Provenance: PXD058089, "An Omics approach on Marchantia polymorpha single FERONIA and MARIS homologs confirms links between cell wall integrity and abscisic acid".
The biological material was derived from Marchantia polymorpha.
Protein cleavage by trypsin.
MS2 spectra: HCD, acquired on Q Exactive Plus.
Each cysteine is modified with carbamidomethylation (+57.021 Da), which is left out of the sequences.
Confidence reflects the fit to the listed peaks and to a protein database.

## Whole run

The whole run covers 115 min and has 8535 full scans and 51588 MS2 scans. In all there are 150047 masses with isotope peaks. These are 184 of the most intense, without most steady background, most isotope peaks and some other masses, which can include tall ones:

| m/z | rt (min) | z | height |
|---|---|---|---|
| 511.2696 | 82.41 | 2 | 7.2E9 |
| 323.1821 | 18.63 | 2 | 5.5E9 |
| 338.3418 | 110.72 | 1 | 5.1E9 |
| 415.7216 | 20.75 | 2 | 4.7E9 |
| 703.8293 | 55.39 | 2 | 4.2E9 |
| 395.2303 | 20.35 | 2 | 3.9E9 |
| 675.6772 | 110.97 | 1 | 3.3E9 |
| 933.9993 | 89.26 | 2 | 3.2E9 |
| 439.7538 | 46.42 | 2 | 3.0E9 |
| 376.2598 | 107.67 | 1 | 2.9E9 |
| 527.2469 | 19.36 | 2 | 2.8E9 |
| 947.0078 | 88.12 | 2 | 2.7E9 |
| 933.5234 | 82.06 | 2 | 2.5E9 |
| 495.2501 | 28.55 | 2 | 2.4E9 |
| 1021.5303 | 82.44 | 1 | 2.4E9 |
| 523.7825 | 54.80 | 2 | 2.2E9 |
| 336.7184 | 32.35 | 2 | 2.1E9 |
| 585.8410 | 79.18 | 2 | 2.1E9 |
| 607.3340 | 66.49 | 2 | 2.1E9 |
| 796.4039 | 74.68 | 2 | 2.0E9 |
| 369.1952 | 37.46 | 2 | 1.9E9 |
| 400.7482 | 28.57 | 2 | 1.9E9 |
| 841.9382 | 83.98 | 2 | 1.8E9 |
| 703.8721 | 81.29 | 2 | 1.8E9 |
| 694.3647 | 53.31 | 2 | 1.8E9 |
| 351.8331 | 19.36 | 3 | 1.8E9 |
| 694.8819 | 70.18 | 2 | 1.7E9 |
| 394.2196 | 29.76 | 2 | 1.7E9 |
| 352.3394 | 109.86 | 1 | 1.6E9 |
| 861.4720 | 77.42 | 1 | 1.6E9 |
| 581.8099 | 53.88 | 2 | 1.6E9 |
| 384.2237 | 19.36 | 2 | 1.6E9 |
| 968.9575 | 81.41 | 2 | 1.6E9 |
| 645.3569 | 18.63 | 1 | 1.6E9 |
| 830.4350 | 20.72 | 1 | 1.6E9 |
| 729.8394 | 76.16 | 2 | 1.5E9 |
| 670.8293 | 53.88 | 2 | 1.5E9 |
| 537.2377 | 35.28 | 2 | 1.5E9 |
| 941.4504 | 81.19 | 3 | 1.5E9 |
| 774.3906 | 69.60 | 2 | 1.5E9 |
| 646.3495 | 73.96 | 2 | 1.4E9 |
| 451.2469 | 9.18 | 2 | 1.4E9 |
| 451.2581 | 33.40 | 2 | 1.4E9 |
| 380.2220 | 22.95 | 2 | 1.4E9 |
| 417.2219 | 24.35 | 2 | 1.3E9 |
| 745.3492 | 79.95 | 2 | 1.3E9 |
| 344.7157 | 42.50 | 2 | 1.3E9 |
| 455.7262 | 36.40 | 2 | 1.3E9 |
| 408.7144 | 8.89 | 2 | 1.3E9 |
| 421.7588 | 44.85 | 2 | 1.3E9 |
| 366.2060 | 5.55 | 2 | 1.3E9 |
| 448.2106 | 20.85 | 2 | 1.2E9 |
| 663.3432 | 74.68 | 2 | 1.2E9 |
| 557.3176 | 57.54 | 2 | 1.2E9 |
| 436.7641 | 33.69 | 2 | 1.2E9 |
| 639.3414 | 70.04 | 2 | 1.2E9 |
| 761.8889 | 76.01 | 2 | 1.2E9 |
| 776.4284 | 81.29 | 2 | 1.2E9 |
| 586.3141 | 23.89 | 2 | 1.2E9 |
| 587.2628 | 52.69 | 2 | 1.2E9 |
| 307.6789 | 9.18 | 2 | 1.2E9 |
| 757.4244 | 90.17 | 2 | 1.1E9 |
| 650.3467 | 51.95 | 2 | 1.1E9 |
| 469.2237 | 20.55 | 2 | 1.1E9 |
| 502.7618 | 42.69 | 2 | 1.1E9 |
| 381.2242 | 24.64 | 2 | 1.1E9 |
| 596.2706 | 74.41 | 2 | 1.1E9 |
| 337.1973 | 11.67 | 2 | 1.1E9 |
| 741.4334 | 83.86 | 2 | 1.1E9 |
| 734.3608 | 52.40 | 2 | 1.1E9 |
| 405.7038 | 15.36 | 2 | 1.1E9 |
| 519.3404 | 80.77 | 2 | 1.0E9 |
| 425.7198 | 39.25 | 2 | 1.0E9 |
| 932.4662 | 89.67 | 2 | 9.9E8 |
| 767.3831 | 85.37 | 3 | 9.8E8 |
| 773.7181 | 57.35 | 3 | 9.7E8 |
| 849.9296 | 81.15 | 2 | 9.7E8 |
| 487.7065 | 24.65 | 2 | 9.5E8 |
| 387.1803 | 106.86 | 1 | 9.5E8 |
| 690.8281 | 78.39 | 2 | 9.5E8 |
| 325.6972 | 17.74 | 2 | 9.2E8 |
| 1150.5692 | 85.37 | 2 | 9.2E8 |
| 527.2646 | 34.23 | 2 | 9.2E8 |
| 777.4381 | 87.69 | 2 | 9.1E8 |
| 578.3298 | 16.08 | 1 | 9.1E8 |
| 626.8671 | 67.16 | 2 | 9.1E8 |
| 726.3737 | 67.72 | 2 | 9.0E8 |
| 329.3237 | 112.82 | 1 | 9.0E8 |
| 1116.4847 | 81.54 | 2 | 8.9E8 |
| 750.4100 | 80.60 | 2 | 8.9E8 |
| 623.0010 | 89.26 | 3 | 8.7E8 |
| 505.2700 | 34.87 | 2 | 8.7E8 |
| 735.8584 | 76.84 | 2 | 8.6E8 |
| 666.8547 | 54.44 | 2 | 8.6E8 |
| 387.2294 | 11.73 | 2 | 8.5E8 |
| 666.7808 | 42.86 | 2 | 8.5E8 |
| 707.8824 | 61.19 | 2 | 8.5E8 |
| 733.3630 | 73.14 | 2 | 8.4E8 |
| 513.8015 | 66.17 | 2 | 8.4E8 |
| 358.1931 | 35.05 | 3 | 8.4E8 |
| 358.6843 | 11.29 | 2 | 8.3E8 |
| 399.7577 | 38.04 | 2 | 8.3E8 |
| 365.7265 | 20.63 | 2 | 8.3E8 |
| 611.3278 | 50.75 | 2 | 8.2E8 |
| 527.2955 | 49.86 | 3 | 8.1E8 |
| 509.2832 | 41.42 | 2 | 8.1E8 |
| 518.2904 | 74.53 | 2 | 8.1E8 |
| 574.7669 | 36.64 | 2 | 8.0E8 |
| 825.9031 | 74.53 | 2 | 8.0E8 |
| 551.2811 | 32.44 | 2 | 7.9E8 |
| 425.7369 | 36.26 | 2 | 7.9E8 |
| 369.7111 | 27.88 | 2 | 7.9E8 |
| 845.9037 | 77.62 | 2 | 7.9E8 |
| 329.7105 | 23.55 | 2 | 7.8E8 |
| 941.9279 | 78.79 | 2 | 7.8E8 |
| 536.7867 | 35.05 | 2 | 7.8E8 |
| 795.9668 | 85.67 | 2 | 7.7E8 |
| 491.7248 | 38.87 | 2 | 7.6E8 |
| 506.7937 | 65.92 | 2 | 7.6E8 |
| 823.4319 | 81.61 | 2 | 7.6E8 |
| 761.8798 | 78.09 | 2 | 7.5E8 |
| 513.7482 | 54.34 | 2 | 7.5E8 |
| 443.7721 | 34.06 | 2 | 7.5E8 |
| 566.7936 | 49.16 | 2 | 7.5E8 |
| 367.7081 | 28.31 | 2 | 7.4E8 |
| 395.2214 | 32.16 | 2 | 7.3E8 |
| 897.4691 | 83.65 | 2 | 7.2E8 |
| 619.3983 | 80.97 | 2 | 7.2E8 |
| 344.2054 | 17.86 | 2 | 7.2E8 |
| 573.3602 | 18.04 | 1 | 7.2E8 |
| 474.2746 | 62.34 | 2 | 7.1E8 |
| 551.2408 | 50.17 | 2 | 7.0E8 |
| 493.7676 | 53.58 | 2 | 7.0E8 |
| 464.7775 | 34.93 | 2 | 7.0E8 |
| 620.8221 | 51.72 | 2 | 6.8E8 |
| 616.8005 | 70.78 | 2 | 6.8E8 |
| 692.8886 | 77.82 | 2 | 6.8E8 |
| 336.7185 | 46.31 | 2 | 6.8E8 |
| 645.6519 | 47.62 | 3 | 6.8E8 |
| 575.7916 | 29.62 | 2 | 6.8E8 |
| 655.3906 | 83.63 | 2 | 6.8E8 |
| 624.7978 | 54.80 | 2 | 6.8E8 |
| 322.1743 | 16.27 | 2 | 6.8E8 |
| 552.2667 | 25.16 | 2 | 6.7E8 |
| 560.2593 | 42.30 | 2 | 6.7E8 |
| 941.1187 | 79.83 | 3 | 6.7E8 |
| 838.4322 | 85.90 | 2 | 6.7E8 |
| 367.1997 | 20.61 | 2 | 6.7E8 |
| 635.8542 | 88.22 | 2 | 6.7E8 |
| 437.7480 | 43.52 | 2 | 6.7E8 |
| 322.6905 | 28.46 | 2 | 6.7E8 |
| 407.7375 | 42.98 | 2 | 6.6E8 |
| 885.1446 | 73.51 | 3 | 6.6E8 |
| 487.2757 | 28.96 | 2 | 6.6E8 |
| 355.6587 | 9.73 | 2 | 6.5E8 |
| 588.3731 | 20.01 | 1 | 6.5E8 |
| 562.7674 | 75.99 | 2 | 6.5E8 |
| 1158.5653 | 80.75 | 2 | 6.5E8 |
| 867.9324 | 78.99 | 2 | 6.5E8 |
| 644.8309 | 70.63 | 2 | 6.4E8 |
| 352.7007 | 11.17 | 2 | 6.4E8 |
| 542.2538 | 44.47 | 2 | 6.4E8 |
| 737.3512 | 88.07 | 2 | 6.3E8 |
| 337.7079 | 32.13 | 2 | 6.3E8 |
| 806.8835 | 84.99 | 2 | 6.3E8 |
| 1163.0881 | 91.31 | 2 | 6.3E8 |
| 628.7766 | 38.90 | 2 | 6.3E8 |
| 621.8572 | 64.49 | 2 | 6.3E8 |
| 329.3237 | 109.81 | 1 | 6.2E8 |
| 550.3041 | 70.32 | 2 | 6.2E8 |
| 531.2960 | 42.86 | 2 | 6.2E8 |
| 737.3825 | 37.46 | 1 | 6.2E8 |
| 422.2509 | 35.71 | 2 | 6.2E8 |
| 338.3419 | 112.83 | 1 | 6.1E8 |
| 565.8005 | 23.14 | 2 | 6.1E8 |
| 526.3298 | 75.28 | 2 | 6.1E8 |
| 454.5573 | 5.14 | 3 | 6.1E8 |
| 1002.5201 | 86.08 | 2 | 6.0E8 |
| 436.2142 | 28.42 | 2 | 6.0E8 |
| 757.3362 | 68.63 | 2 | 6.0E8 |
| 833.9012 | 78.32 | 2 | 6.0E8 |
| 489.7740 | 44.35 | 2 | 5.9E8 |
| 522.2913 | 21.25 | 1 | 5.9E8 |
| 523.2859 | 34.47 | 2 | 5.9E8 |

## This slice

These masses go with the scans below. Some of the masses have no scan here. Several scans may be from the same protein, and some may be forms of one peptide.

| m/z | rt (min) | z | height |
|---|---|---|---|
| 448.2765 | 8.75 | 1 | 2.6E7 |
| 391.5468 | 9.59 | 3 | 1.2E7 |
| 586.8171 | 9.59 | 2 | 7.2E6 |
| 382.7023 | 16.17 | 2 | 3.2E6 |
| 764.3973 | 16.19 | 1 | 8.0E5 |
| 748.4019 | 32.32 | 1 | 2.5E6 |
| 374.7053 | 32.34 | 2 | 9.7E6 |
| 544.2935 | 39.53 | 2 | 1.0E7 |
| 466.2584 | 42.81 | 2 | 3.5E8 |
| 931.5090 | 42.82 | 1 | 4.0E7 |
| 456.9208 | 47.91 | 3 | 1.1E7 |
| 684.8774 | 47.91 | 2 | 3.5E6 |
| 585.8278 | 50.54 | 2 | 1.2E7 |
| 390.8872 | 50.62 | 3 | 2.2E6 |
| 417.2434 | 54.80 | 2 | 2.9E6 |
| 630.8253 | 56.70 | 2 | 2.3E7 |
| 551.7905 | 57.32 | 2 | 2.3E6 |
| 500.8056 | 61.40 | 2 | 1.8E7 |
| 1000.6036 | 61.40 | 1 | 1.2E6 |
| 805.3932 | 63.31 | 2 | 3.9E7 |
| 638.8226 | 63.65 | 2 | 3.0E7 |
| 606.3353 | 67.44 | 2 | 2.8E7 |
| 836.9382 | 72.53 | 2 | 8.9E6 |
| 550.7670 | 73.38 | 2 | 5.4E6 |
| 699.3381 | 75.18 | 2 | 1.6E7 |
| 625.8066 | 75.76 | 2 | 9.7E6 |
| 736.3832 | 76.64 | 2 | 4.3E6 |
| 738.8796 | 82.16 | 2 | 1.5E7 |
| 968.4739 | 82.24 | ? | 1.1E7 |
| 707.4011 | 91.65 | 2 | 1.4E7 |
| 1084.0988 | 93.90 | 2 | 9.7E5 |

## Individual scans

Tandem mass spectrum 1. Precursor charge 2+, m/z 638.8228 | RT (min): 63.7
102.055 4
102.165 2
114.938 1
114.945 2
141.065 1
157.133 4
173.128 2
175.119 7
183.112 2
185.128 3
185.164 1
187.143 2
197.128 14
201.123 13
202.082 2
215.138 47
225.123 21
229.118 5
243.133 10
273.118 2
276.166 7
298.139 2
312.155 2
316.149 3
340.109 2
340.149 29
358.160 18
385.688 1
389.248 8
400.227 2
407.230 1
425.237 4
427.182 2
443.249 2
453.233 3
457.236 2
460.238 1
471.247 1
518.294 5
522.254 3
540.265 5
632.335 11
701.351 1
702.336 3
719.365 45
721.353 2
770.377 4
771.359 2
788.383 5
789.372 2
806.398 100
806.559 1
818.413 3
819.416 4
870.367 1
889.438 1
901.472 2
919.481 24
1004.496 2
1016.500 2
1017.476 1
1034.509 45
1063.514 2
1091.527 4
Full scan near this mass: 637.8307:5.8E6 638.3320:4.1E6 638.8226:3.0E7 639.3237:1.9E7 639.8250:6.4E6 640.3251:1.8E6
Peak assignments:
102.06 → a1+
173.13 → int(LS-CO)
175.12 → y1+
183.11 → int(LS-H2O)
201.12 → int(LS)
202.08 → int(SN)
215.14 → a2+
225.12 → b2-H2O+
229.12 → int(LD)
243.13 → b2+
276.17 → y2+
298.14 → int(DLS-H2O)
316.15 → int(DLS)
340.15 → b3-H2O+
358.16 → b3+
389.25 → y3+
443.25 → a4+
453.23 → b4-H2O+
471.25 → b4+
518.29 → y4+
540.27 → b5-H2O+
632.34 → y5+
701.35 → y6-H2O+
702.34 → y6-NH3+
719.37 → y6+
788.38 → y7-H2O+
789.37 → y7-NH3+
806.40 → y7+
901.47 → y8-H2O+
919.48 → y8+
1016.50 → y9-H2O+
1017.48 → y9-NH3+
1034.51 → y9+
Candidates:
1. ELDLSSNELTR - confident
Source protein: WPP domain-containing protein (AXG93_1543s1190, A0A176VYM4)

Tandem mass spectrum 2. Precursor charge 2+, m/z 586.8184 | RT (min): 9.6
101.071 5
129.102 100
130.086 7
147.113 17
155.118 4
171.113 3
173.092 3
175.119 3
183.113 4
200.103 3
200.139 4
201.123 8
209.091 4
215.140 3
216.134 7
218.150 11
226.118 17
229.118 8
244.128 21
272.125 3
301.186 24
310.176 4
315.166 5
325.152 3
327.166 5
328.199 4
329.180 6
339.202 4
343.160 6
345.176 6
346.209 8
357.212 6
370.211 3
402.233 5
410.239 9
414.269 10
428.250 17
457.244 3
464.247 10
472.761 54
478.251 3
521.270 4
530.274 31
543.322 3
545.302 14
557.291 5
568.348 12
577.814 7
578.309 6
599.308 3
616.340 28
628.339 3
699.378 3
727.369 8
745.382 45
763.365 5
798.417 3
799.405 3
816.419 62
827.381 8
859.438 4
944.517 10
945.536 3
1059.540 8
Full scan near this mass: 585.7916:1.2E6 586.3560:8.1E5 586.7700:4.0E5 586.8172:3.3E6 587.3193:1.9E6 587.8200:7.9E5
Peak assignments:
101.07 → imm(Q)
129.10 → y1-H2O+
130.09 → y1-NH3+
147.11 → y1+
200.10 → int(AQ)
200.14 → y2-H2O+
201.12 → a2+
216.13 → int(DK-CO)
218.15 → y2+
229.12 → b2+
244.13 → int(DK)
272.13 → int(AEA)
315.17 → int(DKA)
328.20 → y3-H2O+
329.18 → y3-NH3+
339.20 → b3-H2O+
343.16 → int(AEAA)
346.21 → y3+
357.21 → b3+
410.24 → b4-H2O+
428.25 → b4+
457.24 → y4-NH3+
464.25 → y9-NH3++
472.76 → y9++
521.27 → y10-H2O++
530.27 → y10++
545.30 → y5+
557.29 → b5+
577.81 → p-H2O++
578.31 → p-NH3++
599.31 → y6-NH3+
616.34 → y6+
727.37 → y7-H2O+
745.38 → y7+
816.42 → y8+
944.52 → y9+
1059.54 → y10+
Candidates:
1. IDKAEAAQQAK - confident
Source protein: WPP domain-containing protein (AXG93_1543s1190, A0A176VYM4)

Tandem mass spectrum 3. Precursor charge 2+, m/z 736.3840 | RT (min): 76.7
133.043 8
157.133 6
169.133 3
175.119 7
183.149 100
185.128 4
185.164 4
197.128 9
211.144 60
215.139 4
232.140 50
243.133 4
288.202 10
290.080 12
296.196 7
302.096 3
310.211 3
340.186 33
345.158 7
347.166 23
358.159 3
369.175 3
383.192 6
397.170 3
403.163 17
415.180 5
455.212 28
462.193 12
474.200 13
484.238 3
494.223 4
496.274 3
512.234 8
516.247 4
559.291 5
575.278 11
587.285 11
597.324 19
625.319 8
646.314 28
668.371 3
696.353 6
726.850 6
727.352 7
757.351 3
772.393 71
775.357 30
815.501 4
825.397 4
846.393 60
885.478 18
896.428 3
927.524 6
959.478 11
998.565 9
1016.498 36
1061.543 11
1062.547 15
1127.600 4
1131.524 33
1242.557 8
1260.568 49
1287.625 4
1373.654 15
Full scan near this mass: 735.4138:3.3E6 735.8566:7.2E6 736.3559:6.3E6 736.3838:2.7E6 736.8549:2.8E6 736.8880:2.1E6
Peak assignments:
133.04 → imm(C(cam))
157.13 → a2+
175.12 → y1+
185.13 → b2+
288.20 → y2+
345.16 → b3+
474.20 → b4+
559.29 → a5+
587.29 → b5+
772.39 → y7+
885.48 → y8+
998.57 → y9+
1127.60 → y10+
1287.63 → y11+
Candidates:
1. AICELLPSGQDLR - confident
Source protein: WPP domain-containing protein (AXG93_1543s1190, A0A176VYM4)

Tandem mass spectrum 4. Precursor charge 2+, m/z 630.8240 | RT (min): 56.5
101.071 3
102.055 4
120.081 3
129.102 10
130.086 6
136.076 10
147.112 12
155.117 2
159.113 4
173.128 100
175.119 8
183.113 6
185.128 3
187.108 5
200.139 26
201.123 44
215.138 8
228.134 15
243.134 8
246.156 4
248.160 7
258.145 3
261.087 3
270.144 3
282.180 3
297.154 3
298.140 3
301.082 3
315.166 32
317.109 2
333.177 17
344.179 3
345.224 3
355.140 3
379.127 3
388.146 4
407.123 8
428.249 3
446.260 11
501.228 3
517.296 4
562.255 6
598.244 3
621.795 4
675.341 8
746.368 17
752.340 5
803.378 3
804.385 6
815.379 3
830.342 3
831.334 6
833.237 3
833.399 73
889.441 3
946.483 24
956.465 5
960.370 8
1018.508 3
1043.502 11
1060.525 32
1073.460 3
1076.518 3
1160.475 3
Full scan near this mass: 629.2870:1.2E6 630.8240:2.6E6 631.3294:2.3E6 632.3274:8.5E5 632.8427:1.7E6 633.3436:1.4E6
Peak assignments:
102.06 → imm(E)
129.10 → y1-H2O+
130.09 → y1-NH3+
147.11 → y1+
173.13 → a2+
183.11 → b2-H2O+
185.13 → int(AL)
200.14 → int(LN-CO)
201.12 → b2+
228.13 → int(LN)
258.15 → y2-H2O+
297.15 → b3-H2O+
298.14 → b3-NH3+
315.17 → b3+
317.11 → int(SDN)
333.18 → y3+
388.15 → int(SDNA)
428.25 → b4+
446.26 → y4+
517.30 → y5+
746.37 → y7+
833.40 → y8+
946.48 → y9+
1043.50 → y10-NH3+
1060.53 → y10+
Candidates:
1. SLNLSDNALGEK - confident
Source protein: WPP domain-containing protein (AXG93_1543s1190, A0A176VYM4)

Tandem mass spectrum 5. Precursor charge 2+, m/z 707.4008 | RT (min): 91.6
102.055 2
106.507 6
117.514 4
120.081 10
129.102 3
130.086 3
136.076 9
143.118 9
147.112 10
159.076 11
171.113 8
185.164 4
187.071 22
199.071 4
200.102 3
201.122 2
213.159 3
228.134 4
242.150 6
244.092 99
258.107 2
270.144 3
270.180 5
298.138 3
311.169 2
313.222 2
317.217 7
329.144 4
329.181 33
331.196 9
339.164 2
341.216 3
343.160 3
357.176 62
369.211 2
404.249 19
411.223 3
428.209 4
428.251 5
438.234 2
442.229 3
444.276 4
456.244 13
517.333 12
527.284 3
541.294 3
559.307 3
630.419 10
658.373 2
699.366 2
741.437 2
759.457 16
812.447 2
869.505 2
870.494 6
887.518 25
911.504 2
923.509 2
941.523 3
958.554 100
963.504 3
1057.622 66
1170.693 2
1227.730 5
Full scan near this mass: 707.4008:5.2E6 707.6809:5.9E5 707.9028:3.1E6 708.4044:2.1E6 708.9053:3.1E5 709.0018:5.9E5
Peak assignments:
102.06 → imm(E)
129.10 → y1-H2O+
130.09 → y1-NH3+
143.12 → int(GL-CO)
147.11 → y1+
159.08 → a2+
171.11 → int(GL)
185.16 → int(LV-CO)
187.07 → b2+
200.10 → int(AQ)
201.12 → int(LS)
213.16 → int(LV)
242.15 → int(AGL)
244.09 → b3+
258.11 → int(QE)
270.18 → int(GLV)
317.22 → y3+
329.14 → int(AQE)
329.18 → a4+
339.16 → b4-H2O+
341.22 → int(AGLV)
357.18 → b4+
404.25 → y4+
428.21 → int(VAQE)
428.25 → a5+
438.23 → b5-H2O+
442.23 → int(AQEI)
456.24 → b5+
517.33 → y5+
527.28 → b6+
630.42 → y6+
759.46 → y7+
869.51 → y8-H2O+
870.49 → y8-NH3+
887.52 → y8+
941.52 → y9-NH3+
958.55 → y9+
1057.62 → y10+
1227.73 → y12+
Candidates:
1. DAGLVAQEILSGIK - confident
Source protein: WPP domain-containing protein (AXG93_1543s1190, A0A176VYM4)

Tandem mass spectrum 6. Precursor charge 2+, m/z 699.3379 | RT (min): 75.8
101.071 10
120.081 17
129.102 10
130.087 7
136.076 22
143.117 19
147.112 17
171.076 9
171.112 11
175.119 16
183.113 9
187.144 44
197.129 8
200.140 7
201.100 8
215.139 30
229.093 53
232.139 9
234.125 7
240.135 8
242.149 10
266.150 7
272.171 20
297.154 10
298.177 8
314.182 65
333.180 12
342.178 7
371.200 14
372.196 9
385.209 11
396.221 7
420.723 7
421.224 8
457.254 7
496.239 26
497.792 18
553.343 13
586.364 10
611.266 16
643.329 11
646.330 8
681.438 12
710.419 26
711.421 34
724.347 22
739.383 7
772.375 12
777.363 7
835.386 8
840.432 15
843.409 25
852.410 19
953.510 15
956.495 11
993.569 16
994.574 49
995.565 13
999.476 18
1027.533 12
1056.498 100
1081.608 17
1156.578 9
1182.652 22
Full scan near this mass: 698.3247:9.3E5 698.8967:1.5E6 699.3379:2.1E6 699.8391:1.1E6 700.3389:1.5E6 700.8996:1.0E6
Peak assignments:
101.07 → imm(Q)
120.08 → imm(F)
129.10 → y1-H2O+
130.09 → y1-NH3+
136.08 → imm(Y)
147.11 → y1+
201.10 → a4+
229.09 → b4+
314.18 → a5+
333.18 → y3+
342.18 → b5+
496.24 → y4+
611.27 → y5+
724.35 → y6+
835.39 → y7-NH3+
852.41 → y7+
999.48 → y8+
1056.50 → y9+
Candidates:
1. GGGGIGFQLDYGEK - confident
Source protein: Clp R domain-containing protein (AXG93_2584s1030, A0A176VGI2)
Probably mixed in: AAVEALAEWGQPR, charge 2, m/z 699.36; its peaks: y1+ 175.12, b3+ 242.15, y2+ 272.17, y4+ 457.25, y5+ 643.33, y6+ 772.38, y7+ 843.41, y8+ 956.50, y9+ 1027.53, y10+ 1156.58

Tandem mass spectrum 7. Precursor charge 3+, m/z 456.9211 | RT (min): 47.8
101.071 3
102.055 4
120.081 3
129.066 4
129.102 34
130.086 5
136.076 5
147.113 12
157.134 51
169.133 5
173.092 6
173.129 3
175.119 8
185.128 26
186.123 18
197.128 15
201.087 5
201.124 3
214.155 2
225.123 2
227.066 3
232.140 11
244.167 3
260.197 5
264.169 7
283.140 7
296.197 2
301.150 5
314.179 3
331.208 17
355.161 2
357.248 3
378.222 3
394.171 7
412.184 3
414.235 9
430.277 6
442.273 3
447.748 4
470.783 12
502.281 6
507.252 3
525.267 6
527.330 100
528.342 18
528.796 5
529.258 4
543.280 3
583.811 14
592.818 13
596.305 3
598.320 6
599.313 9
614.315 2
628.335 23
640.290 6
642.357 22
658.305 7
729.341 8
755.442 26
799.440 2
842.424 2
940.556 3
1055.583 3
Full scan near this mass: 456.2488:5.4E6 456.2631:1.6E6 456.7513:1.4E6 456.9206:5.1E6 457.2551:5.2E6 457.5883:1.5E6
Peak assignments:
102.06 → imm(E)
157.13 → a2+
169.13 → int(PV-CO)
173.09 → int(AE-CO)
175.12 → y1+
185.13 → b2+
186.12 → int(GK)
197.13 → int(PV)
201.09 → int(AE)
232.14 → y2+
264.17 → y5++
296.20 → int(PVV)
301.15 → int(DGK)
314.18 → y3-NH3+
331.21 → y3+
378.22 → y7++
414.24 → int(DGKL)
430.28 → y4+
442.27 → y8++
470.78 → y9++
527.33 → y5+
583.81 → y11-H2O++
592.82 → y11++
596.31 → b6-H2O+
614.32 → b6+
628.34 → y12++
642.36 → y6+
755.44 → y7+
842.42 → b8+
940.56 → y9+
1055.58 → y10+
Candidates:
1. LAEDGKLDPVVGR - confident
Source protein: Clp R domain-containing protein (AXG93_2584s1030, A0A176VGI2)

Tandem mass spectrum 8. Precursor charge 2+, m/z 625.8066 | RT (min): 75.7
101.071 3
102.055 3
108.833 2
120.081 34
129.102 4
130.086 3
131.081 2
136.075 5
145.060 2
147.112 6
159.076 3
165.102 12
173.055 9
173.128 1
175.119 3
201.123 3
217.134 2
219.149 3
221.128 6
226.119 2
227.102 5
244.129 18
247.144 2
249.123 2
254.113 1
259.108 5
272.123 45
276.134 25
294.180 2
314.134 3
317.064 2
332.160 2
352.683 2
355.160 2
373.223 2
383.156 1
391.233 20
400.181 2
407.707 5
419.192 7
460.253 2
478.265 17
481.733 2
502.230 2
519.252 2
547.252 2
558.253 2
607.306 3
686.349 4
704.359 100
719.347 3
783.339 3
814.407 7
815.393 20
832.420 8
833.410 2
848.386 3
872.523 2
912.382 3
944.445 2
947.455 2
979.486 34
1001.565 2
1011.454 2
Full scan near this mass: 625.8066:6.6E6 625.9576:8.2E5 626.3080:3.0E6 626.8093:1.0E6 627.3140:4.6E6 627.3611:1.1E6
Peak assignments:
101.07 → imm(Q)
102.06 → imm(E)
120.08 → imm(F)
129.10 → y1-H2O+
130.09 → y1-NH3+
145.06 → a2+
147.11 → y1+
173.06 → b2+
219.15 → int(VF-CO)
226.12 → int(QP)
227.10 → int(PE)
244.13 → a3+
247.14 → int(VF)
254.11 → b3-H2O+
272.12 → b3+
276.13 → int(FQ)
294.18 → y2+
314.13 → int(PES)
332.16 → int(SPF)
352.68 → y6++
355.16 → int(QPE)
373.22 → y3-H2O+
391.23 → y3+
407.71 → y7-H2O++
419.19 → b4+
460.25 → y4-H2O+
478.27 → y4+
481.73 → y8-NH3++
502.23 → int(FQPE)
519.25 → a5+
547.25 → b5+
558.25 → int(PESPF)
607.31 → y5+
686.35 → y6-H2O+
704.36 → y6+
814.41 → y7-H2O+
815.39 → y7-NH3+
832.42 → y7+
979.49 → y8+
Candidates:
1. DGVFQPESPFK - confident
Source protein: Cytochrome P450 (AXG93_4273s1290, A0A176VG55)

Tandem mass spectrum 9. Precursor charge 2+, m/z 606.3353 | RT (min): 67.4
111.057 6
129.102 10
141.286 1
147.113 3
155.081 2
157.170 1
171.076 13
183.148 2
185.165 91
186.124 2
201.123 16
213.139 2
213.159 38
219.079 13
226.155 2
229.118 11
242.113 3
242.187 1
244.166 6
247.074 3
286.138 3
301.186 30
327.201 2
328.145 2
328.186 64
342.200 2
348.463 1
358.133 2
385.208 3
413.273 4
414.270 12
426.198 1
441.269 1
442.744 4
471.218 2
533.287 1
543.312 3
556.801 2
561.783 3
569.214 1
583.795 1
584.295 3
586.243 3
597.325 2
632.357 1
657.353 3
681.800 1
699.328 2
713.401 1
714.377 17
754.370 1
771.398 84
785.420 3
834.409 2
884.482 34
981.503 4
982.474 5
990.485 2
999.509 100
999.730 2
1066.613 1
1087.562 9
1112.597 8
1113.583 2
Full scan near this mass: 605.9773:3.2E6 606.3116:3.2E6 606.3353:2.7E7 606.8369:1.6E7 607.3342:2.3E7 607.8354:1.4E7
Peak assignments:
129.10 → y1-H2O+
147.11 → y1+
155.08 → int(GP)
185.17 → a2+
201.12 → int(LD-CO)
213.16 → b2+
226.16 → y2-H2O+
229.12 → int(LD)
244.17 → y2+
286.14 → int(DLG)
301.19 → y3+
328.19 → b3+
342.20 → int(LDL)
358.13 → int(GGNE)
413.27 → a4+
414.27 → y4+
441.27 → b4+
442.74 → y9++
543.31 → y5+
556.80 → y11++
597.33 → p-H2O++
657.35 → y6+
714.38 → y7+
754.37 → y8-NH3+
771.40 → y8+
884.48 → y9+
981.50 → y10-H2O+
982.47 → y10-NH3+
999.51 → y10+
1112.60 → y11+
Candidates:
1. VLDLGGNEIGPK - confident
Source protein: WPP domain-containing protein (AXG93_1543s1190, A0A176VYM4)

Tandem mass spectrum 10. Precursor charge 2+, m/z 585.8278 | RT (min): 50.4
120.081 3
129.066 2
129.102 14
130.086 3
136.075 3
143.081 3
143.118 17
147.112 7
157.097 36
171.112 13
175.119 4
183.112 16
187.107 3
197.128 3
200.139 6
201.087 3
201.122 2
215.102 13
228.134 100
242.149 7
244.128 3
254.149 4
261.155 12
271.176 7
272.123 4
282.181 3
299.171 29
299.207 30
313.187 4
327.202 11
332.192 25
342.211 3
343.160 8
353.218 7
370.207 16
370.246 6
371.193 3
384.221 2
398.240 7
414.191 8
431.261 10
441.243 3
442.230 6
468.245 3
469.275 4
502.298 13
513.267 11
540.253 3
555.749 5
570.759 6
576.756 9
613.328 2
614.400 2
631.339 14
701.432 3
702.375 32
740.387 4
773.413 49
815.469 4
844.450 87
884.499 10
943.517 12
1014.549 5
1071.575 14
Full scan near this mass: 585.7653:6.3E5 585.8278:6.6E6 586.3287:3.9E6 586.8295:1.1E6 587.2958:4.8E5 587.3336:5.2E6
Peak assignments:
129.07 → int(GA)
129.10 → a2+
130.09 → y1-NH3+
143.08 → int(AA)
143.12 → int(AV-CO)
147.11 → y1+
157.10 → b2+
171.11 → int(AV)
200.14 → a3+
201.09 → int(AE)
228.13 → b3+
242.15 → int(AVA)
244.13 → y2-NH3+
261.16 → y2+
272.12 → int(AAE)
299.17 → int(GAVA)
299.21 → a4+
313.19 → int(AVAA)
327.20 → b4+
332.19 → y3+
343.16 → int(AAAE)
370.25 → a5+
371.19 → int(AEAV)
398.24 → b5+
431.26 → y4+
469.28 → b6+
502.30 → y5+
613.33 → y6-H2O+
631.34 → y6+
702.38 → y7+
740.39 → b9+
773.41 → y8+
844.45 → y9+
943.52 → y10+
1014.55 → y11+
1071.58 → y12+
Candidates:
1. VGAVAAAEAVANK - confident
Source protein: WPP domain-containing protein (AXG93_1543s1190, A0A176VYM4)

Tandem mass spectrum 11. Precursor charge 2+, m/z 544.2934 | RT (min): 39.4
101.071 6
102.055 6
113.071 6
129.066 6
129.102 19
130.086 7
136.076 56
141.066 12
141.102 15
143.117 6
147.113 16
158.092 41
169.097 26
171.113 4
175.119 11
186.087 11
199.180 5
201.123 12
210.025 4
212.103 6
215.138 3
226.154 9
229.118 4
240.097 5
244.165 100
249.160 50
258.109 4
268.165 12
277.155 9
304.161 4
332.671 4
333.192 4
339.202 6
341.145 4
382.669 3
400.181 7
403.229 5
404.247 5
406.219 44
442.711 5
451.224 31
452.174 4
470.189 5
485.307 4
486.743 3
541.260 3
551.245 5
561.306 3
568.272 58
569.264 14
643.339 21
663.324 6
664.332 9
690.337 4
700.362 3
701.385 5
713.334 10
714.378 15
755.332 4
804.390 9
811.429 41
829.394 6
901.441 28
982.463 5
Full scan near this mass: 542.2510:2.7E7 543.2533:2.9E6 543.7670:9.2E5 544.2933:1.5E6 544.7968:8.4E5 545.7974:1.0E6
Peak assignments:
129.10 → y1-H2O+
130.09 → y1-NH3+
136.08 → imm(Y)
141.10 → int(PA-CO)
143.12 → int(AV-CO)
147.11 → y1+
158.09 → int(AN-CO)
169.10 → int(PA)
171.11 → int(AV)
186.09 → int(AN)
226.15 → y2-H2O+
244.17 → y2+
249.16 → a2+
268.17 → int(PAV)
277.16 → b2+
339.20 → int(PAVA)
400.18 → int(VAND)
406.22 → y8++
568.27 → int(PAVAND)
643.34 → y6+
714.38 → y7+
811.43 → y8+
Candidates:
1. LYPAVANDPK - confident
Source protein: Cytochrome P450 (AXG93_4273s1290, A0A176VG55)

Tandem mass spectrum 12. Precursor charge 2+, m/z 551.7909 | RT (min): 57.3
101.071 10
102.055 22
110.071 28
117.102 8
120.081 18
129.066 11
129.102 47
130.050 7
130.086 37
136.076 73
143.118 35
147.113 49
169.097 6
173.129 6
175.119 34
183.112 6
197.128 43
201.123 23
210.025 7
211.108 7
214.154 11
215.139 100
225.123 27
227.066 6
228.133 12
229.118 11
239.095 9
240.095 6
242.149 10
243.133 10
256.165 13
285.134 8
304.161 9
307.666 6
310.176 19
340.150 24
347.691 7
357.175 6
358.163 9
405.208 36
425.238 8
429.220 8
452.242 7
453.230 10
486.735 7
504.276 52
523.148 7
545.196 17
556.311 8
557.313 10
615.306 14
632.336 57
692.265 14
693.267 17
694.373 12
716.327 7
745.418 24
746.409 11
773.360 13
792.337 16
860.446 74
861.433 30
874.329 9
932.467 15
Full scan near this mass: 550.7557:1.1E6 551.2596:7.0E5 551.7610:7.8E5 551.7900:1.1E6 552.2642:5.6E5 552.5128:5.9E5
Peak assignments:
101.07 → imm(Q)
102.06 → a1+
173.13 → int(VT-CO)
175.12 → y1+
183.11 → int(VT-H2O)
201.12 → int(VT)
214.15 → int(LQ-CO)
215.14 → a2+
225.12 → b2-H2O+
228.13 → int(QV)
229.12 → int(ID)
242.15 → int(LQ)
243.13 → b2+
304.16 → y2+
307.67 → y5-H2O++
340.15 → b3-H2O+
357.18 → int(DLQ)
358.16 → b3+
405.21 → y3+
453.23 → b4-H2O+
504.28 → y4+
615.31 → y5-NH3+
632.34 → y5+
745.42 → y6+
860.45 → y7+
Candidates:
1. EIDLQVTER - confident
Source protein: Clp R domain-containing protein (AXG93_2584s1030, A0A176VGI2)

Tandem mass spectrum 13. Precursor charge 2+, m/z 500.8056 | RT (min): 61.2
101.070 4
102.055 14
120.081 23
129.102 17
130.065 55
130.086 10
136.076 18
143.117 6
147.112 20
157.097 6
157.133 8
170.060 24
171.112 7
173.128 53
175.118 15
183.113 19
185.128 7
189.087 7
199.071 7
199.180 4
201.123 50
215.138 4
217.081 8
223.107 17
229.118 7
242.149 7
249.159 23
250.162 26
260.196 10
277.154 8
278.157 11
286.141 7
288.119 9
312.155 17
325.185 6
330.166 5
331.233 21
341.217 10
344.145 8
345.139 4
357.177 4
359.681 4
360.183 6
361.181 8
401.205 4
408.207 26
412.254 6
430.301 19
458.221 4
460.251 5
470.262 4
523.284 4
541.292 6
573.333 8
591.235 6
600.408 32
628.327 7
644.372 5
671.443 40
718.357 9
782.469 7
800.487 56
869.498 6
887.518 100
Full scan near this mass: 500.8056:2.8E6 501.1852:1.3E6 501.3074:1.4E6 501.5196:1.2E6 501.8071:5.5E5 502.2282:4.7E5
Peak assignments:
102.06 → imm(E)
129.10 → y1-H2O+
130.09 → y1-NH3+
143.12 → int(GI-CO)
147.11 → y1+
157.13 → int(AL-CO)
171.11 → int(GI)
173.13 → a2+
183.11 → b2-H2O+
185.13 → int(AL)
189.09 → int(SE-CO)
199.07 → int(SE-H2O)
201.12 → b2+
217.08 → int(SE)
242.15 → int(AGI)
260.20 → y2+
288.12 → int(SEA)
312.16 → b3-H2O+
330.17 → b3+
331.23 → y3+
341.22 → int(AGIV)
345.14 → int(SEAG)
401.21 → b4+
430.30 → y4+
458.22 → b5+
600.41 → y6+
671.44 → y7+
782.47 → y8-H2O+
800.49 → y8+
869.50 → y9-H2O+
887.52 → y9+
Candidates:
1. ISEAGIVALK - confident
Source protein: WPP domain-containing protein (AXG93_1543s1190, A0A176VYM4)

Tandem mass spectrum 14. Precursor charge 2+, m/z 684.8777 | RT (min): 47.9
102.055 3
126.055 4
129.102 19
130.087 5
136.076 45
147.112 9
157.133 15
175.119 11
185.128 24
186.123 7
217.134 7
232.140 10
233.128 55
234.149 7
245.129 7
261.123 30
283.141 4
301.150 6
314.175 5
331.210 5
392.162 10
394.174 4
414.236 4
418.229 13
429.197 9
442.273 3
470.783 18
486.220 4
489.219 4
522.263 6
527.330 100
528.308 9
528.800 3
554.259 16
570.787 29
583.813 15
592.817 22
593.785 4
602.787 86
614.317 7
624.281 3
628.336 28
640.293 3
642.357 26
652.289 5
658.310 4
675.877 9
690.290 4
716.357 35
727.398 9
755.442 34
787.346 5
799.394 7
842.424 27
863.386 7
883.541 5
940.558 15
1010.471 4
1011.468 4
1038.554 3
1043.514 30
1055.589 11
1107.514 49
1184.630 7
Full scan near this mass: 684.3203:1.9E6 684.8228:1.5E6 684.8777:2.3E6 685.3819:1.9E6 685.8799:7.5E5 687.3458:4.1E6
The same neutral mass as scan 7, at another charge and at about the same time. Shared peaks include scan 7's y6+, y7+, y8++, y9+, y9++, y10+, y11++ and y12++.
Peak assignments:
102.06 → imm(E)
157.13 → a2+
175.12 → y1+
185.13 → b2+
186.12 → int(GK)
232.14 → y2+
301.15 → int(DGK)
314.18 → b3+
331.21 → y3+
414.24 → int(DGKL)
429.20 → b4+
442.27 → y8++
470.78 → y9++
486.22 → b5+
527.33 → y5+
583.81 → y11-H2O++
592.82 → y11++
614.32 → b6+
628.34 → y12++
642.36 → y6+
675.88 → p-H2O++
727.40 → b7+
755.44 → y7+
842.42 → b8+
883.54 → y8+
940.56 → y9+
1038.55 → b10+
1055.59 → y10+
1184.63 → y11+
Candidates:
1. LAEDGKLDPVVGR - confident
Source protein: Clp R domain-containing protein (AXG93_2584s1030, A0A176VGI2)

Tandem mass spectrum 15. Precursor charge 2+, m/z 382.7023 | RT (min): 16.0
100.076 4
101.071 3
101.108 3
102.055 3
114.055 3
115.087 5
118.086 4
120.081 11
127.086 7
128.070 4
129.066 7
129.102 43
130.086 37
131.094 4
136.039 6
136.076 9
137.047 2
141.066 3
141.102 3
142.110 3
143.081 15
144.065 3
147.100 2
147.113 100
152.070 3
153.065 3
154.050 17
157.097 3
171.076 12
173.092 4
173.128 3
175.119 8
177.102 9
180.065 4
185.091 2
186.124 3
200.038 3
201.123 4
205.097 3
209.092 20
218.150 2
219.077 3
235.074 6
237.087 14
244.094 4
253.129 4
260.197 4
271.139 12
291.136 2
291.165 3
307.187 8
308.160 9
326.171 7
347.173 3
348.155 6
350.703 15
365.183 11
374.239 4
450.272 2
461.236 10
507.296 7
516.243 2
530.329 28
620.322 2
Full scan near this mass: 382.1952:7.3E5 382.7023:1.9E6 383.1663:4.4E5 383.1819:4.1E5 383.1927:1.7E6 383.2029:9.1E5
Peak assignments:
101.11 → imm(K)
129.10 → y1-H2O+
130.09 → y1-NH3+
147.11 → y1+
171.08 → b2-CH4SO+
235.07 → b2+
260.20 → y2+
271.14 → int(GVN)
350.70 → p-CH4SO++
374.24 → y3+
530.33 → y5+
Candidates:
1. SM[Oxidation]GVNLK - fairly confident
Source protein: Clp R domain-containing protein (AXG93_2584s1030, A0A176VGI2)

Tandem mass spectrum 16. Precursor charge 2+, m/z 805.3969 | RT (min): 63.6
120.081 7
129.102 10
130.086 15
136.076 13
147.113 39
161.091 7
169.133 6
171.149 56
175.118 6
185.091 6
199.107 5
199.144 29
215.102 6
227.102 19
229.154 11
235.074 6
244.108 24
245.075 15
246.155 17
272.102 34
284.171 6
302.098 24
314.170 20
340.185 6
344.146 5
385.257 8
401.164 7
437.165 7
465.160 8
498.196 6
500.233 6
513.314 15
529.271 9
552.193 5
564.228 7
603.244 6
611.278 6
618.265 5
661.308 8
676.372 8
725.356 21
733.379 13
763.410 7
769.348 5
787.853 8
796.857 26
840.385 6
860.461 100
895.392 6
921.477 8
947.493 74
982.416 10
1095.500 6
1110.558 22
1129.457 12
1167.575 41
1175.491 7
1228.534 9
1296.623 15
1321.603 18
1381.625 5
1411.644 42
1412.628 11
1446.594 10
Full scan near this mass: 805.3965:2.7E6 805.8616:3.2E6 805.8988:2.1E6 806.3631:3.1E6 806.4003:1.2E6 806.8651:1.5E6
Peak assignments:
136.08 → imm(Y)
171.15 → a2+
185.09 → int(SP)
199.14 → b2+
215.10 → int(VD)
229.15 → y2+
245.08 → int(DE)
302.10 → int(DEG)
314.17 → b3+
344.15 → int(VDE)
385.26 → y3+
401.16 → int(VDEG)
437.17 → int(EGYS)
465.16 → int(DEGY)
500.23 → b5+
513.31 → y5+
676.37 → y6+
763.41 → y7+
860.46 → y8+
947.49 → y9+
1110.56 → y10+
1167.58 → y11+
1296.62 → y12+
1381.63 → b13+
1411.64 → y13+
Candidates:
1. VVDEGYSPSYGARPL - confident
Source protein: Clp R domain-containing protein (AXG93_2584s1030, A0A176VGI2)

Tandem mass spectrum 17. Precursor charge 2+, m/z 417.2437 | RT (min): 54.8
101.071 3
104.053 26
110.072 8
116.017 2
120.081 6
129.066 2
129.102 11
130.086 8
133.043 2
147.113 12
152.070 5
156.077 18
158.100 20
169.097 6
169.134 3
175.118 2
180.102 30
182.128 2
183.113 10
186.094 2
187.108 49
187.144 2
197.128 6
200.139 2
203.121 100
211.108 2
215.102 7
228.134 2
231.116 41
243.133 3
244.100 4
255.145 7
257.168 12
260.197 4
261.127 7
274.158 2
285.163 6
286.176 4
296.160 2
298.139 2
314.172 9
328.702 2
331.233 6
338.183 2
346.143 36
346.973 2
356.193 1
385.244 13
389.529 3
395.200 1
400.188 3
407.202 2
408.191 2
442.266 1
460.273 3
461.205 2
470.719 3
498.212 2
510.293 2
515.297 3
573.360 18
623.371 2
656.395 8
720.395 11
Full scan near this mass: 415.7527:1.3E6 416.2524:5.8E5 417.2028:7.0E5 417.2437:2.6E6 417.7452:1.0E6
Peak assignments:
104.05 → imm(M)
129.10 → y1-H2O+
130.09 → y1-NH3+
147.11 → y1+
197.13 → b2-CH4SO+
260.20 → y2+
261.13 → b2+
331.23 → y3+
385.24 → p-CH4SO++
442.27 → y4-H2O+
460.27 → y4+
510.29 → b5-CH4SO+
573.36 → y5+
623.37 → b6-CH4SO+
656.40 → y6-CH4SO+
720.40 → y6+
Candidates:
1. LM[Oxidation]LEALK - confident
Source protein: WPP domain-containing protein (AXG93_1543s1190, A0A176VYM4)

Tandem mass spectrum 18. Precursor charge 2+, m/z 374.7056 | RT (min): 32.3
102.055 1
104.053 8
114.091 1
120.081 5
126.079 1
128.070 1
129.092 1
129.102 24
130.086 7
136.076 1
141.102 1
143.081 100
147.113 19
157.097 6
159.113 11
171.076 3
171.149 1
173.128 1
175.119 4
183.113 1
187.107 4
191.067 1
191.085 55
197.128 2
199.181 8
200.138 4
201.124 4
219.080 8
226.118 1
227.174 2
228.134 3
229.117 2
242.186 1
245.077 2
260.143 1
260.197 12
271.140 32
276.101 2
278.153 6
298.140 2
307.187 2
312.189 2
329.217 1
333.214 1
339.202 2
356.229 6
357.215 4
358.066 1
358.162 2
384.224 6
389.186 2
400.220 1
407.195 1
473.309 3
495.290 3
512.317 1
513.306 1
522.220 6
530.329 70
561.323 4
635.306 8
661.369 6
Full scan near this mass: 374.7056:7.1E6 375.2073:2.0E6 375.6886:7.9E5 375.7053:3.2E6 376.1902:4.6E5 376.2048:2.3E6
Relative to scan 15, this peptide measures about 15.99 Da lighter. Shared peaks include scan 15's y1+, y2+ and y5+. Moved by the same mass: that scan's b2+ to 219.08.
Peak assignments:
104.05 → imm(M)
129.10 → y1-H2O+
130.09 → y1-NH3+
147.11 → y1+
157.10 → int(GV)
191.09 → a2+
200.14 → int(NL-CO)
219.08 → b2+
228.13 → int(NL)
242.19 → y2-H2O+
260.20 → y2+
271.14 → int(GVN)
276.10 → b3+
356.23 → y3-H2O+
357.22 → y3-NH3+
384.22 → int(GVNL)
473.31 → y4+
513.31 → y5-NH3+
530.33 → y5+
661.37 → y6+
Candidates:
1. SMGVNLK - fairly confident
Source protein: Clp R domain-containing protein (AXG93_2584s1030, A0A176VGI2)

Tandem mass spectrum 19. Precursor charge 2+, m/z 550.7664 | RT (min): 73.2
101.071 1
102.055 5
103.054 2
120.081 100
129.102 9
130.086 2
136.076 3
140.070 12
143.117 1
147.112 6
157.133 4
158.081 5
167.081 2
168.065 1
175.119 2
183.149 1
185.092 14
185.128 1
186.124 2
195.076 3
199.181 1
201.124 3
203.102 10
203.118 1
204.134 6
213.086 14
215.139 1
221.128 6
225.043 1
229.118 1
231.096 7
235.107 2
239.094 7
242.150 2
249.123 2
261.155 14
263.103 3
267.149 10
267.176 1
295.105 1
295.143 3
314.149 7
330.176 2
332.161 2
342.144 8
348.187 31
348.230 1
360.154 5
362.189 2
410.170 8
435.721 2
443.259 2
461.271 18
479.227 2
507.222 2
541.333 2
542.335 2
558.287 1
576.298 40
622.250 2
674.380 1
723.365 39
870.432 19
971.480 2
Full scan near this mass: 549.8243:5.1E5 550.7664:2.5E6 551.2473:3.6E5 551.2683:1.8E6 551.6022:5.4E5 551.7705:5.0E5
Peak assignments:
102.06 → a1+
120.08 → imm(F)
129.10 → y1-H2O+
130.09 → y1-NH3+
147.11 → y1+
186.12 → y2-H2O+
201.12 → int(IS)
203.10 → a2+
204.13 → y2+
213.09 → b2-H2O+
221.13 → int(TF-CO)
229.12 → int(DI)
231.10 → b2+
235.11 → int(FD-CO)
249.12 → int(TF)
261.16 → y3+
263.10 → int(FD)
267.15 → int(FF-CO)
295.14 → int(FF)
330.18 → y4-H2O+
348.19 → y4+
360.15 → b3-H2O+
362.19 → y7++
410.17 → int(FFD)
435.72 → y8++
443.26 → y5-H2O+
461.27 → y5+
507.22 → b4-H2O+
558.29 → y6-H2O+
576.30 → y6+
622.25 → b5-H2O+
723.37 → y7+
870.43 → y8+
971.48 → y9+
Candidates:
1. ETFFDISGGK - confident
Source protein: WPP domain-containing protein (AXG93_1543s1190, A0A176VYM4)

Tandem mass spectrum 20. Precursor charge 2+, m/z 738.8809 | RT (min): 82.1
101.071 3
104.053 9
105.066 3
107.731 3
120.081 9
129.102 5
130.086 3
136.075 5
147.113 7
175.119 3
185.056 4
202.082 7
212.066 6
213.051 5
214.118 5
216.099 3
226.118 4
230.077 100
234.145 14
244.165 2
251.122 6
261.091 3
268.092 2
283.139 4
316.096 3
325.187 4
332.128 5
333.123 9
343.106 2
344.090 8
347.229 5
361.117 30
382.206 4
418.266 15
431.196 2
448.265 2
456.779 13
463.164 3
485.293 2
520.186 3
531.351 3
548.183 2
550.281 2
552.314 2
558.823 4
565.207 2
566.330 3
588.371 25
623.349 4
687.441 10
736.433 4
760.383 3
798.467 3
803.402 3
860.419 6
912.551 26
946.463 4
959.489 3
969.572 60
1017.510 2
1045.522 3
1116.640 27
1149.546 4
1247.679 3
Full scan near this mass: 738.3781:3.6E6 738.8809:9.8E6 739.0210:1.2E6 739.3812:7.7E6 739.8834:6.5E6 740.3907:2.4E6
Peak assignments:
101.07 → imm(Q)
104.05 → imm(M)
120.08 → imm(F)
129.10 → y1-H2O+
130.09 → y1-NH3+
147.11 → y1+
202.08 → a2+
212.07 → b2-H2O+
213.05 → b2-NH3+
226.12 → int(PQ)
230.08 → b2+
234.15 → y2+
283.14 → int(GPQ)
325.19 → int(PQV)
333.12 → a3+
343.11 → b3-H2O+
344.09 → b3-NH3+
347.23 → y3+
361.12 → b3+
382.21 → int(GPQV)
418.27 → y4+
448.27 → y9-NH3++
456.78 → y9++
485.29 → y10++
531.35 → y5+
548.18 → b5-NH3+
558.82 → y11++
565.21 → b5+
566.33 → int(PQVGIA)
588.37 → y6+
687.44 → y7+
798.47 → y8-NH3+
912.55 → y9+
969.57 → y10+
1116.64 → y11+
1247.68 → y12+
Candidates:
1. DNMFGPQVGIALSK - confident
Source protein: WPP domain-containing protein (AXG93_1543s1190, A0A176VYM4)

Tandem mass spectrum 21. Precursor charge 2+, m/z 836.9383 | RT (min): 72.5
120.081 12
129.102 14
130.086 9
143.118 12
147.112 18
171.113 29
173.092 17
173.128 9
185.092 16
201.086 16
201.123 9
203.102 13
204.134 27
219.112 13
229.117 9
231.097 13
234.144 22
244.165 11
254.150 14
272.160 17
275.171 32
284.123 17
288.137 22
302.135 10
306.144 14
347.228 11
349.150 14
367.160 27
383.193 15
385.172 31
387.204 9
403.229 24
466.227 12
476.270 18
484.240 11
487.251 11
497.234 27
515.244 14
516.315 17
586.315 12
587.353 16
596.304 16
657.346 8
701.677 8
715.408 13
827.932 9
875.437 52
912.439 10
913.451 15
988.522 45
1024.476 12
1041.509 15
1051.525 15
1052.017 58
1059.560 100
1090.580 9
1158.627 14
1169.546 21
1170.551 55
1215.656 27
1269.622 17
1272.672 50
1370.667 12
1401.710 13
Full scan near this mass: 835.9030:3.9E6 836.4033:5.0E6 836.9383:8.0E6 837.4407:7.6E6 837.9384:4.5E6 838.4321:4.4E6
Peak assignments:
129.10 → y1-H2O+
130.09 → y1-NH3+
143.12 → a2+
147.11 → y1+
171.11 → b2+
173.09 → int(AT)
203.10 → int(TE-CO)
204.13 → y2+
231.10 → int(TE)
244.17 → a3+
254.15 → b3-H2O+
272.16 → b3+
275.17 → y3+
383.19 → b4-H2O+
403.23 → y4+
487.25 → a6+
497.23 → b6-H2O+
515.24 → b6+
516.32 → y5+
587.35 → y6+
596.30 → b7-H2O+
715.41 → y7+
827.93 → p-H2O++
875.44 → y8+
988.52 → y9+
1059.56 → y10+
1158.63 → y11+
1215.66 → y12+
1272.67 → y13+
1401.71 → y14+
Candidates:
1. VATEGGVALCQALQAGK - confident
Source protein: WPP domain-containing protein (AXG93_1543s1190, A0A176VYM4)
Probably mixed in: EATTVEQCYIELSK, charge 2, m/z 835.90; its peaks: b2+ 201.09, y2+ 234.14, b3+ 302.14, y3+ 347.23, y4+ 476.27, y9+ 1169.55

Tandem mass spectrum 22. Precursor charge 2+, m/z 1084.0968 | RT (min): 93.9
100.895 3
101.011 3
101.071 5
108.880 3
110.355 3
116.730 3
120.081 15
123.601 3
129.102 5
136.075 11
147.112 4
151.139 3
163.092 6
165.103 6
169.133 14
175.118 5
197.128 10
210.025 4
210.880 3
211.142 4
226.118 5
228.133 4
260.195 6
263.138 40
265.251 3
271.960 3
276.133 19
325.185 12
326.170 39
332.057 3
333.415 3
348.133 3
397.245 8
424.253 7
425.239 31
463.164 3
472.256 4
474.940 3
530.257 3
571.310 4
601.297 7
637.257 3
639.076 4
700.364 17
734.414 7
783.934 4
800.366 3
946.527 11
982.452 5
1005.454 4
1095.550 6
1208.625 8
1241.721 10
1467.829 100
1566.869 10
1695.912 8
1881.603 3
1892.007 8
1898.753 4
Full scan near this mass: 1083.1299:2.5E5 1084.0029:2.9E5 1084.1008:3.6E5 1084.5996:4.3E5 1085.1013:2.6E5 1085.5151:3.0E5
Peak assignments:
101.07 → imm(Q)
120.08 → imm(F)
129.10 → y1-H2O+
147.11 → y1+
169.13 → int(PV-CO)
197.13 → int(PV)
226.12 → int(QP)
260.20 → y2+
276.13 → b2+
325.19 → int(QPV)
326.17 → int(PVQ[Deamidated])
425.24 → int(PVQ[Deamidated]V)
472.26 → b4+
601.30 → b5+
700.36 → b6+
734.41 → y13++
946.53 → y17++
1241.72 → y11+
1467.83 → y13+
1566.87 → y14+
1695.91 → y15+
Candidates:
1. FQPVQ[Deamidated]VPEPTVDETILILK - fairly confident
Source protein: Clp R domain-containing protein (AXG93_2584s1030, A0A176VGI2)

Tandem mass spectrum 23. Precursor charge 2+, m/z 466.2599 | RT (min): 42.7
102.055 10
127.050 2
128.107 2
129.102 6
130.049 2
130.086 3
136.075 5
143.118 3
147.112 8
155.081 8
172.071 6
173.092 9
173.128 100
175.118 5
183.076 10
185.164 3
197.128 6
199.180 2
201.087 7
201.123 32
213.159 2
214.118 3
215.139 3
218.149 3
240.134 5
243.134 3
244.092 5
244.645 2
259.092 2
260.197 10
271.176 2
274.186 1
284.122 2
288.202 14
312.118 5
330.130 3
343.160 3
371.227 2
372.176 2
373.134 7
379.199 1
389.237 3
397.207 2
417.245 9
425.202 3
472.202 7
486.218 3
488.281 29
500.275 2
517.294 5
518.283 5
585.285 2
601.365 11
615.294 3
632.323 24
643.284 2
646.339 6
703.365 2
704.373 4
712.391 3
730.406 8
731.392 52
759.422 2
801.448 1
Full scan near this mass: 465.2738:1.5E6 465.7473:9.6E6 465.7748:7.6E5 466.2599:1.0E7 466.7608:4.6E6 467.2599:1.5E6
Peak assignments:
102.06 → imm(E)
129.10 → y1-H2O+
130.09 → y1-NH3+
147.11 → y1+
173.13 → a2+
185.16 → int(LV-CO)
201.12 → b2+
213.16 → int(LV)
214.12 → int(VN)
215.14 → int(EL-CO)
243.13 → int(EL)
244.09 → int(NE)
259.09 → int(EE)
260.20 → y2+
343.16 → int(VNE)
371.23 → y3-H2O+
372.18 → int(EEL)
373.13 → int(NEE)
389.24 → y3+
397.21 → b4-NH3+
472.20 → int(VNEE)
486.22 → int(NEEL)
500.28 → y4-H2O+
518.28 → y4+
615.29 → y5-NH3+
632.32 → y5+
731.39 → y6+
Candidates:
1. SLVNEELK - confident
Source protein: Clp R domain-containing protein (AXG93_2584s1030, A0A176VGI2)
Probably mixed in: EAEIAELR, charge 2, m/z 465.75; its peaks: y1+ 175.12, b2+ 201.09, y2+ 288.20, b3+ 330.13, y3+ 417.25, y4+ 488.28, y5+ 601.37, y6+ 730.41, y7+ 801.45

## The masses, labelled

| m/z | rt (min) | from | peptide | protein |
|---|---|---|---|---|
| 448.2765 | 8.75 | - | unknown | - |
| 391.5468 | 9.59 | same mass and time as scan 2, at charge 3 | IDKAEAAQQAK | WPP domain-containing protein (A0A176VYM4) |
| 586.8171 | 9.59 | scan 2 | IDKAEAAQQAK | WPP domain-containing protein (A0A176VYM4) |
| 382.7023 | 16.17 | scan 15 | SM[Oxidation]GVNLK | Clp R domain-containing protein (A0A176VGI2) |
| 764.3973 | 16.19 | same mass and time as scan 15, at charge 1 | SM[Oxidation]GVNLK | Clp R domain-containing protein (A0A176VGI2) |
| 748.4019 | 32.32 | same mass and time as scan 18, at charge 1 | SMGVNLK | Clp R domain-containing protein (A0A176VGI2) |
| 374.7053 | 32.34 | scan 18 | SMGVNLK | Clp R domain-containing protein (A0A176VGI2) |
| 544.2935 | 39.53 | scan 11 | LYPAVANDPK | Cytochrome P450 (A0A176VG55) |
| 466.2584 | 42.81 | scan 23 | SLVNEELK | Clp R domain-containing protein (A0A176VGI2) |
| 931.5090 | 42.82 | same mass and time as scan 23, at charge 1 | SLVNEELK | Clp R domain-containing protein (A0A176VGI2) |
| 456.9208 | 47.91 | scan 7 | LAEDGKLDPVVGR | Clp R domain-containing protein (A0A176VGI2) |
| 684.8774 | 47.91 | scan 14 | LAEDGKLDPVVGR | Clp R domain-containing protein (A0A176VGI2) |
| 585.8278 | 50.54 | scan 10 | VGAVAAAEAVANK | WPP domain-containing protein (A0A176VYM4) |
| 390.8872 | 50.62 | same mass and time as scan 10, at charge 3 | VGAVAAAEAVANK | WPP domain-containing protein (A0A176VYM4) |
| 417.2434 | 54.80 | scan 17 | LM[Oxidation]LEALK | WPP domain-containing protein (A0A176VYM4) |
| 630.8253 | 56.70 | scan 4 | SLNLSDNALGEK | WPP domain-containing protein (A0A176VYM4) |
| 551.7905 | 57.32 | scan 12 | EIDLQVTER | Clp R domain-containing protein (A0A176VGI2) |
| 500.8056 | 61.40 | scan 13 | ISEAGIVALK | WPP domain-containing protein (A0A176VYM4) |
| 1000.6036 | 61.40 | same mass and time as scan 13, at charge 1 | ISEAGIVALK | WPP domain-containing protein (A0A176VYM4) |
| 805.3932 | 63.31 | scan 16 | VVDEGYSPSYGARPL | Clp R domain-containing protein (A0A176VGI2) |
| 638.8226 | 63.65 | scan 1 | ELDLSSNELTR | WPP domain-containing protein (A0A176VYM4) |
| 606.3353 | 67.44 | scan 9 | VLDLGGNEIGPK | WPP domain-containing protein (A0A176VYM4) |
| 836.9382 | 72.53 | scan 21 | VATEGGVALCQALQAGK | WPP domain-containing protein (A0A176VYM4) |
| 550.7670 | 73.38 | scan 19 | ETFFDISGGK | WPP domain-containing protein (A0A176VYM4) |
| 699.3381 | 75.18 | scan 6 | GGGGIGFQLDYGEK | Clp R domain-containing protein (A0A176VGI2) |
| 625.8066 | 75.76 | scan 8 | DGVFQPESPFK | Cytochrome P450 (A0A176VG55) |
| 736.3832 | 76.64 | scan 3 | AICELLPSGQDLR | WPP domain-containing protein (A0A176VYM4) |
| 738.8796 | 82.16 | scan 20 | DNMFGPQVGIALSK | WPP domain-containing protein (A0A176VYM4) |
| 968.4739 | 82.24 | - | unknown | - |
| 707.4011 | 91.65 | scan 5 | DAGLVAQEILSGIK | WPP domain-containing protein (A0A176VYM4) |
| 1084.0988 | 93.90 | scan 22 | FQPVQ[Deamidated]VPEPTVDETILILK | Clp R domain-containing protein (A0A176VGI2) |

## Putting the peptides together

- Scans 1, 2, 3, 4, 5, 9, 10, 13, 17, 19, 20 and 21: 12 peptides of WPP domain-containing protein (AXG93_1543s1190, A0A176VYM4). These scans cover residues 45-55, 87-93, 114-123, 159-172, 210-221, 253-265, 302-318, 327-340, 379-390, 436-459 and 472-481 of its 531 residues.
- Scans 6, 7, 12, 14, 15, 16, 18, 22 and 23: 7 peptides of Clp R domain-containing protein (AXG93_2584s1030, A0A176VGI2). These scans cover residues 350-356, 474-486, 635-653, 975-988, 997-1004, 1048-1056 and 1061-1075 of its 1135 residues.
- Scans 8 and 11: 2 peptides of Cytochrome P450 (AXG93_4273s1290, A0A176VG55). These scans cover residues 376-385 and 434-444 of its 509 residues.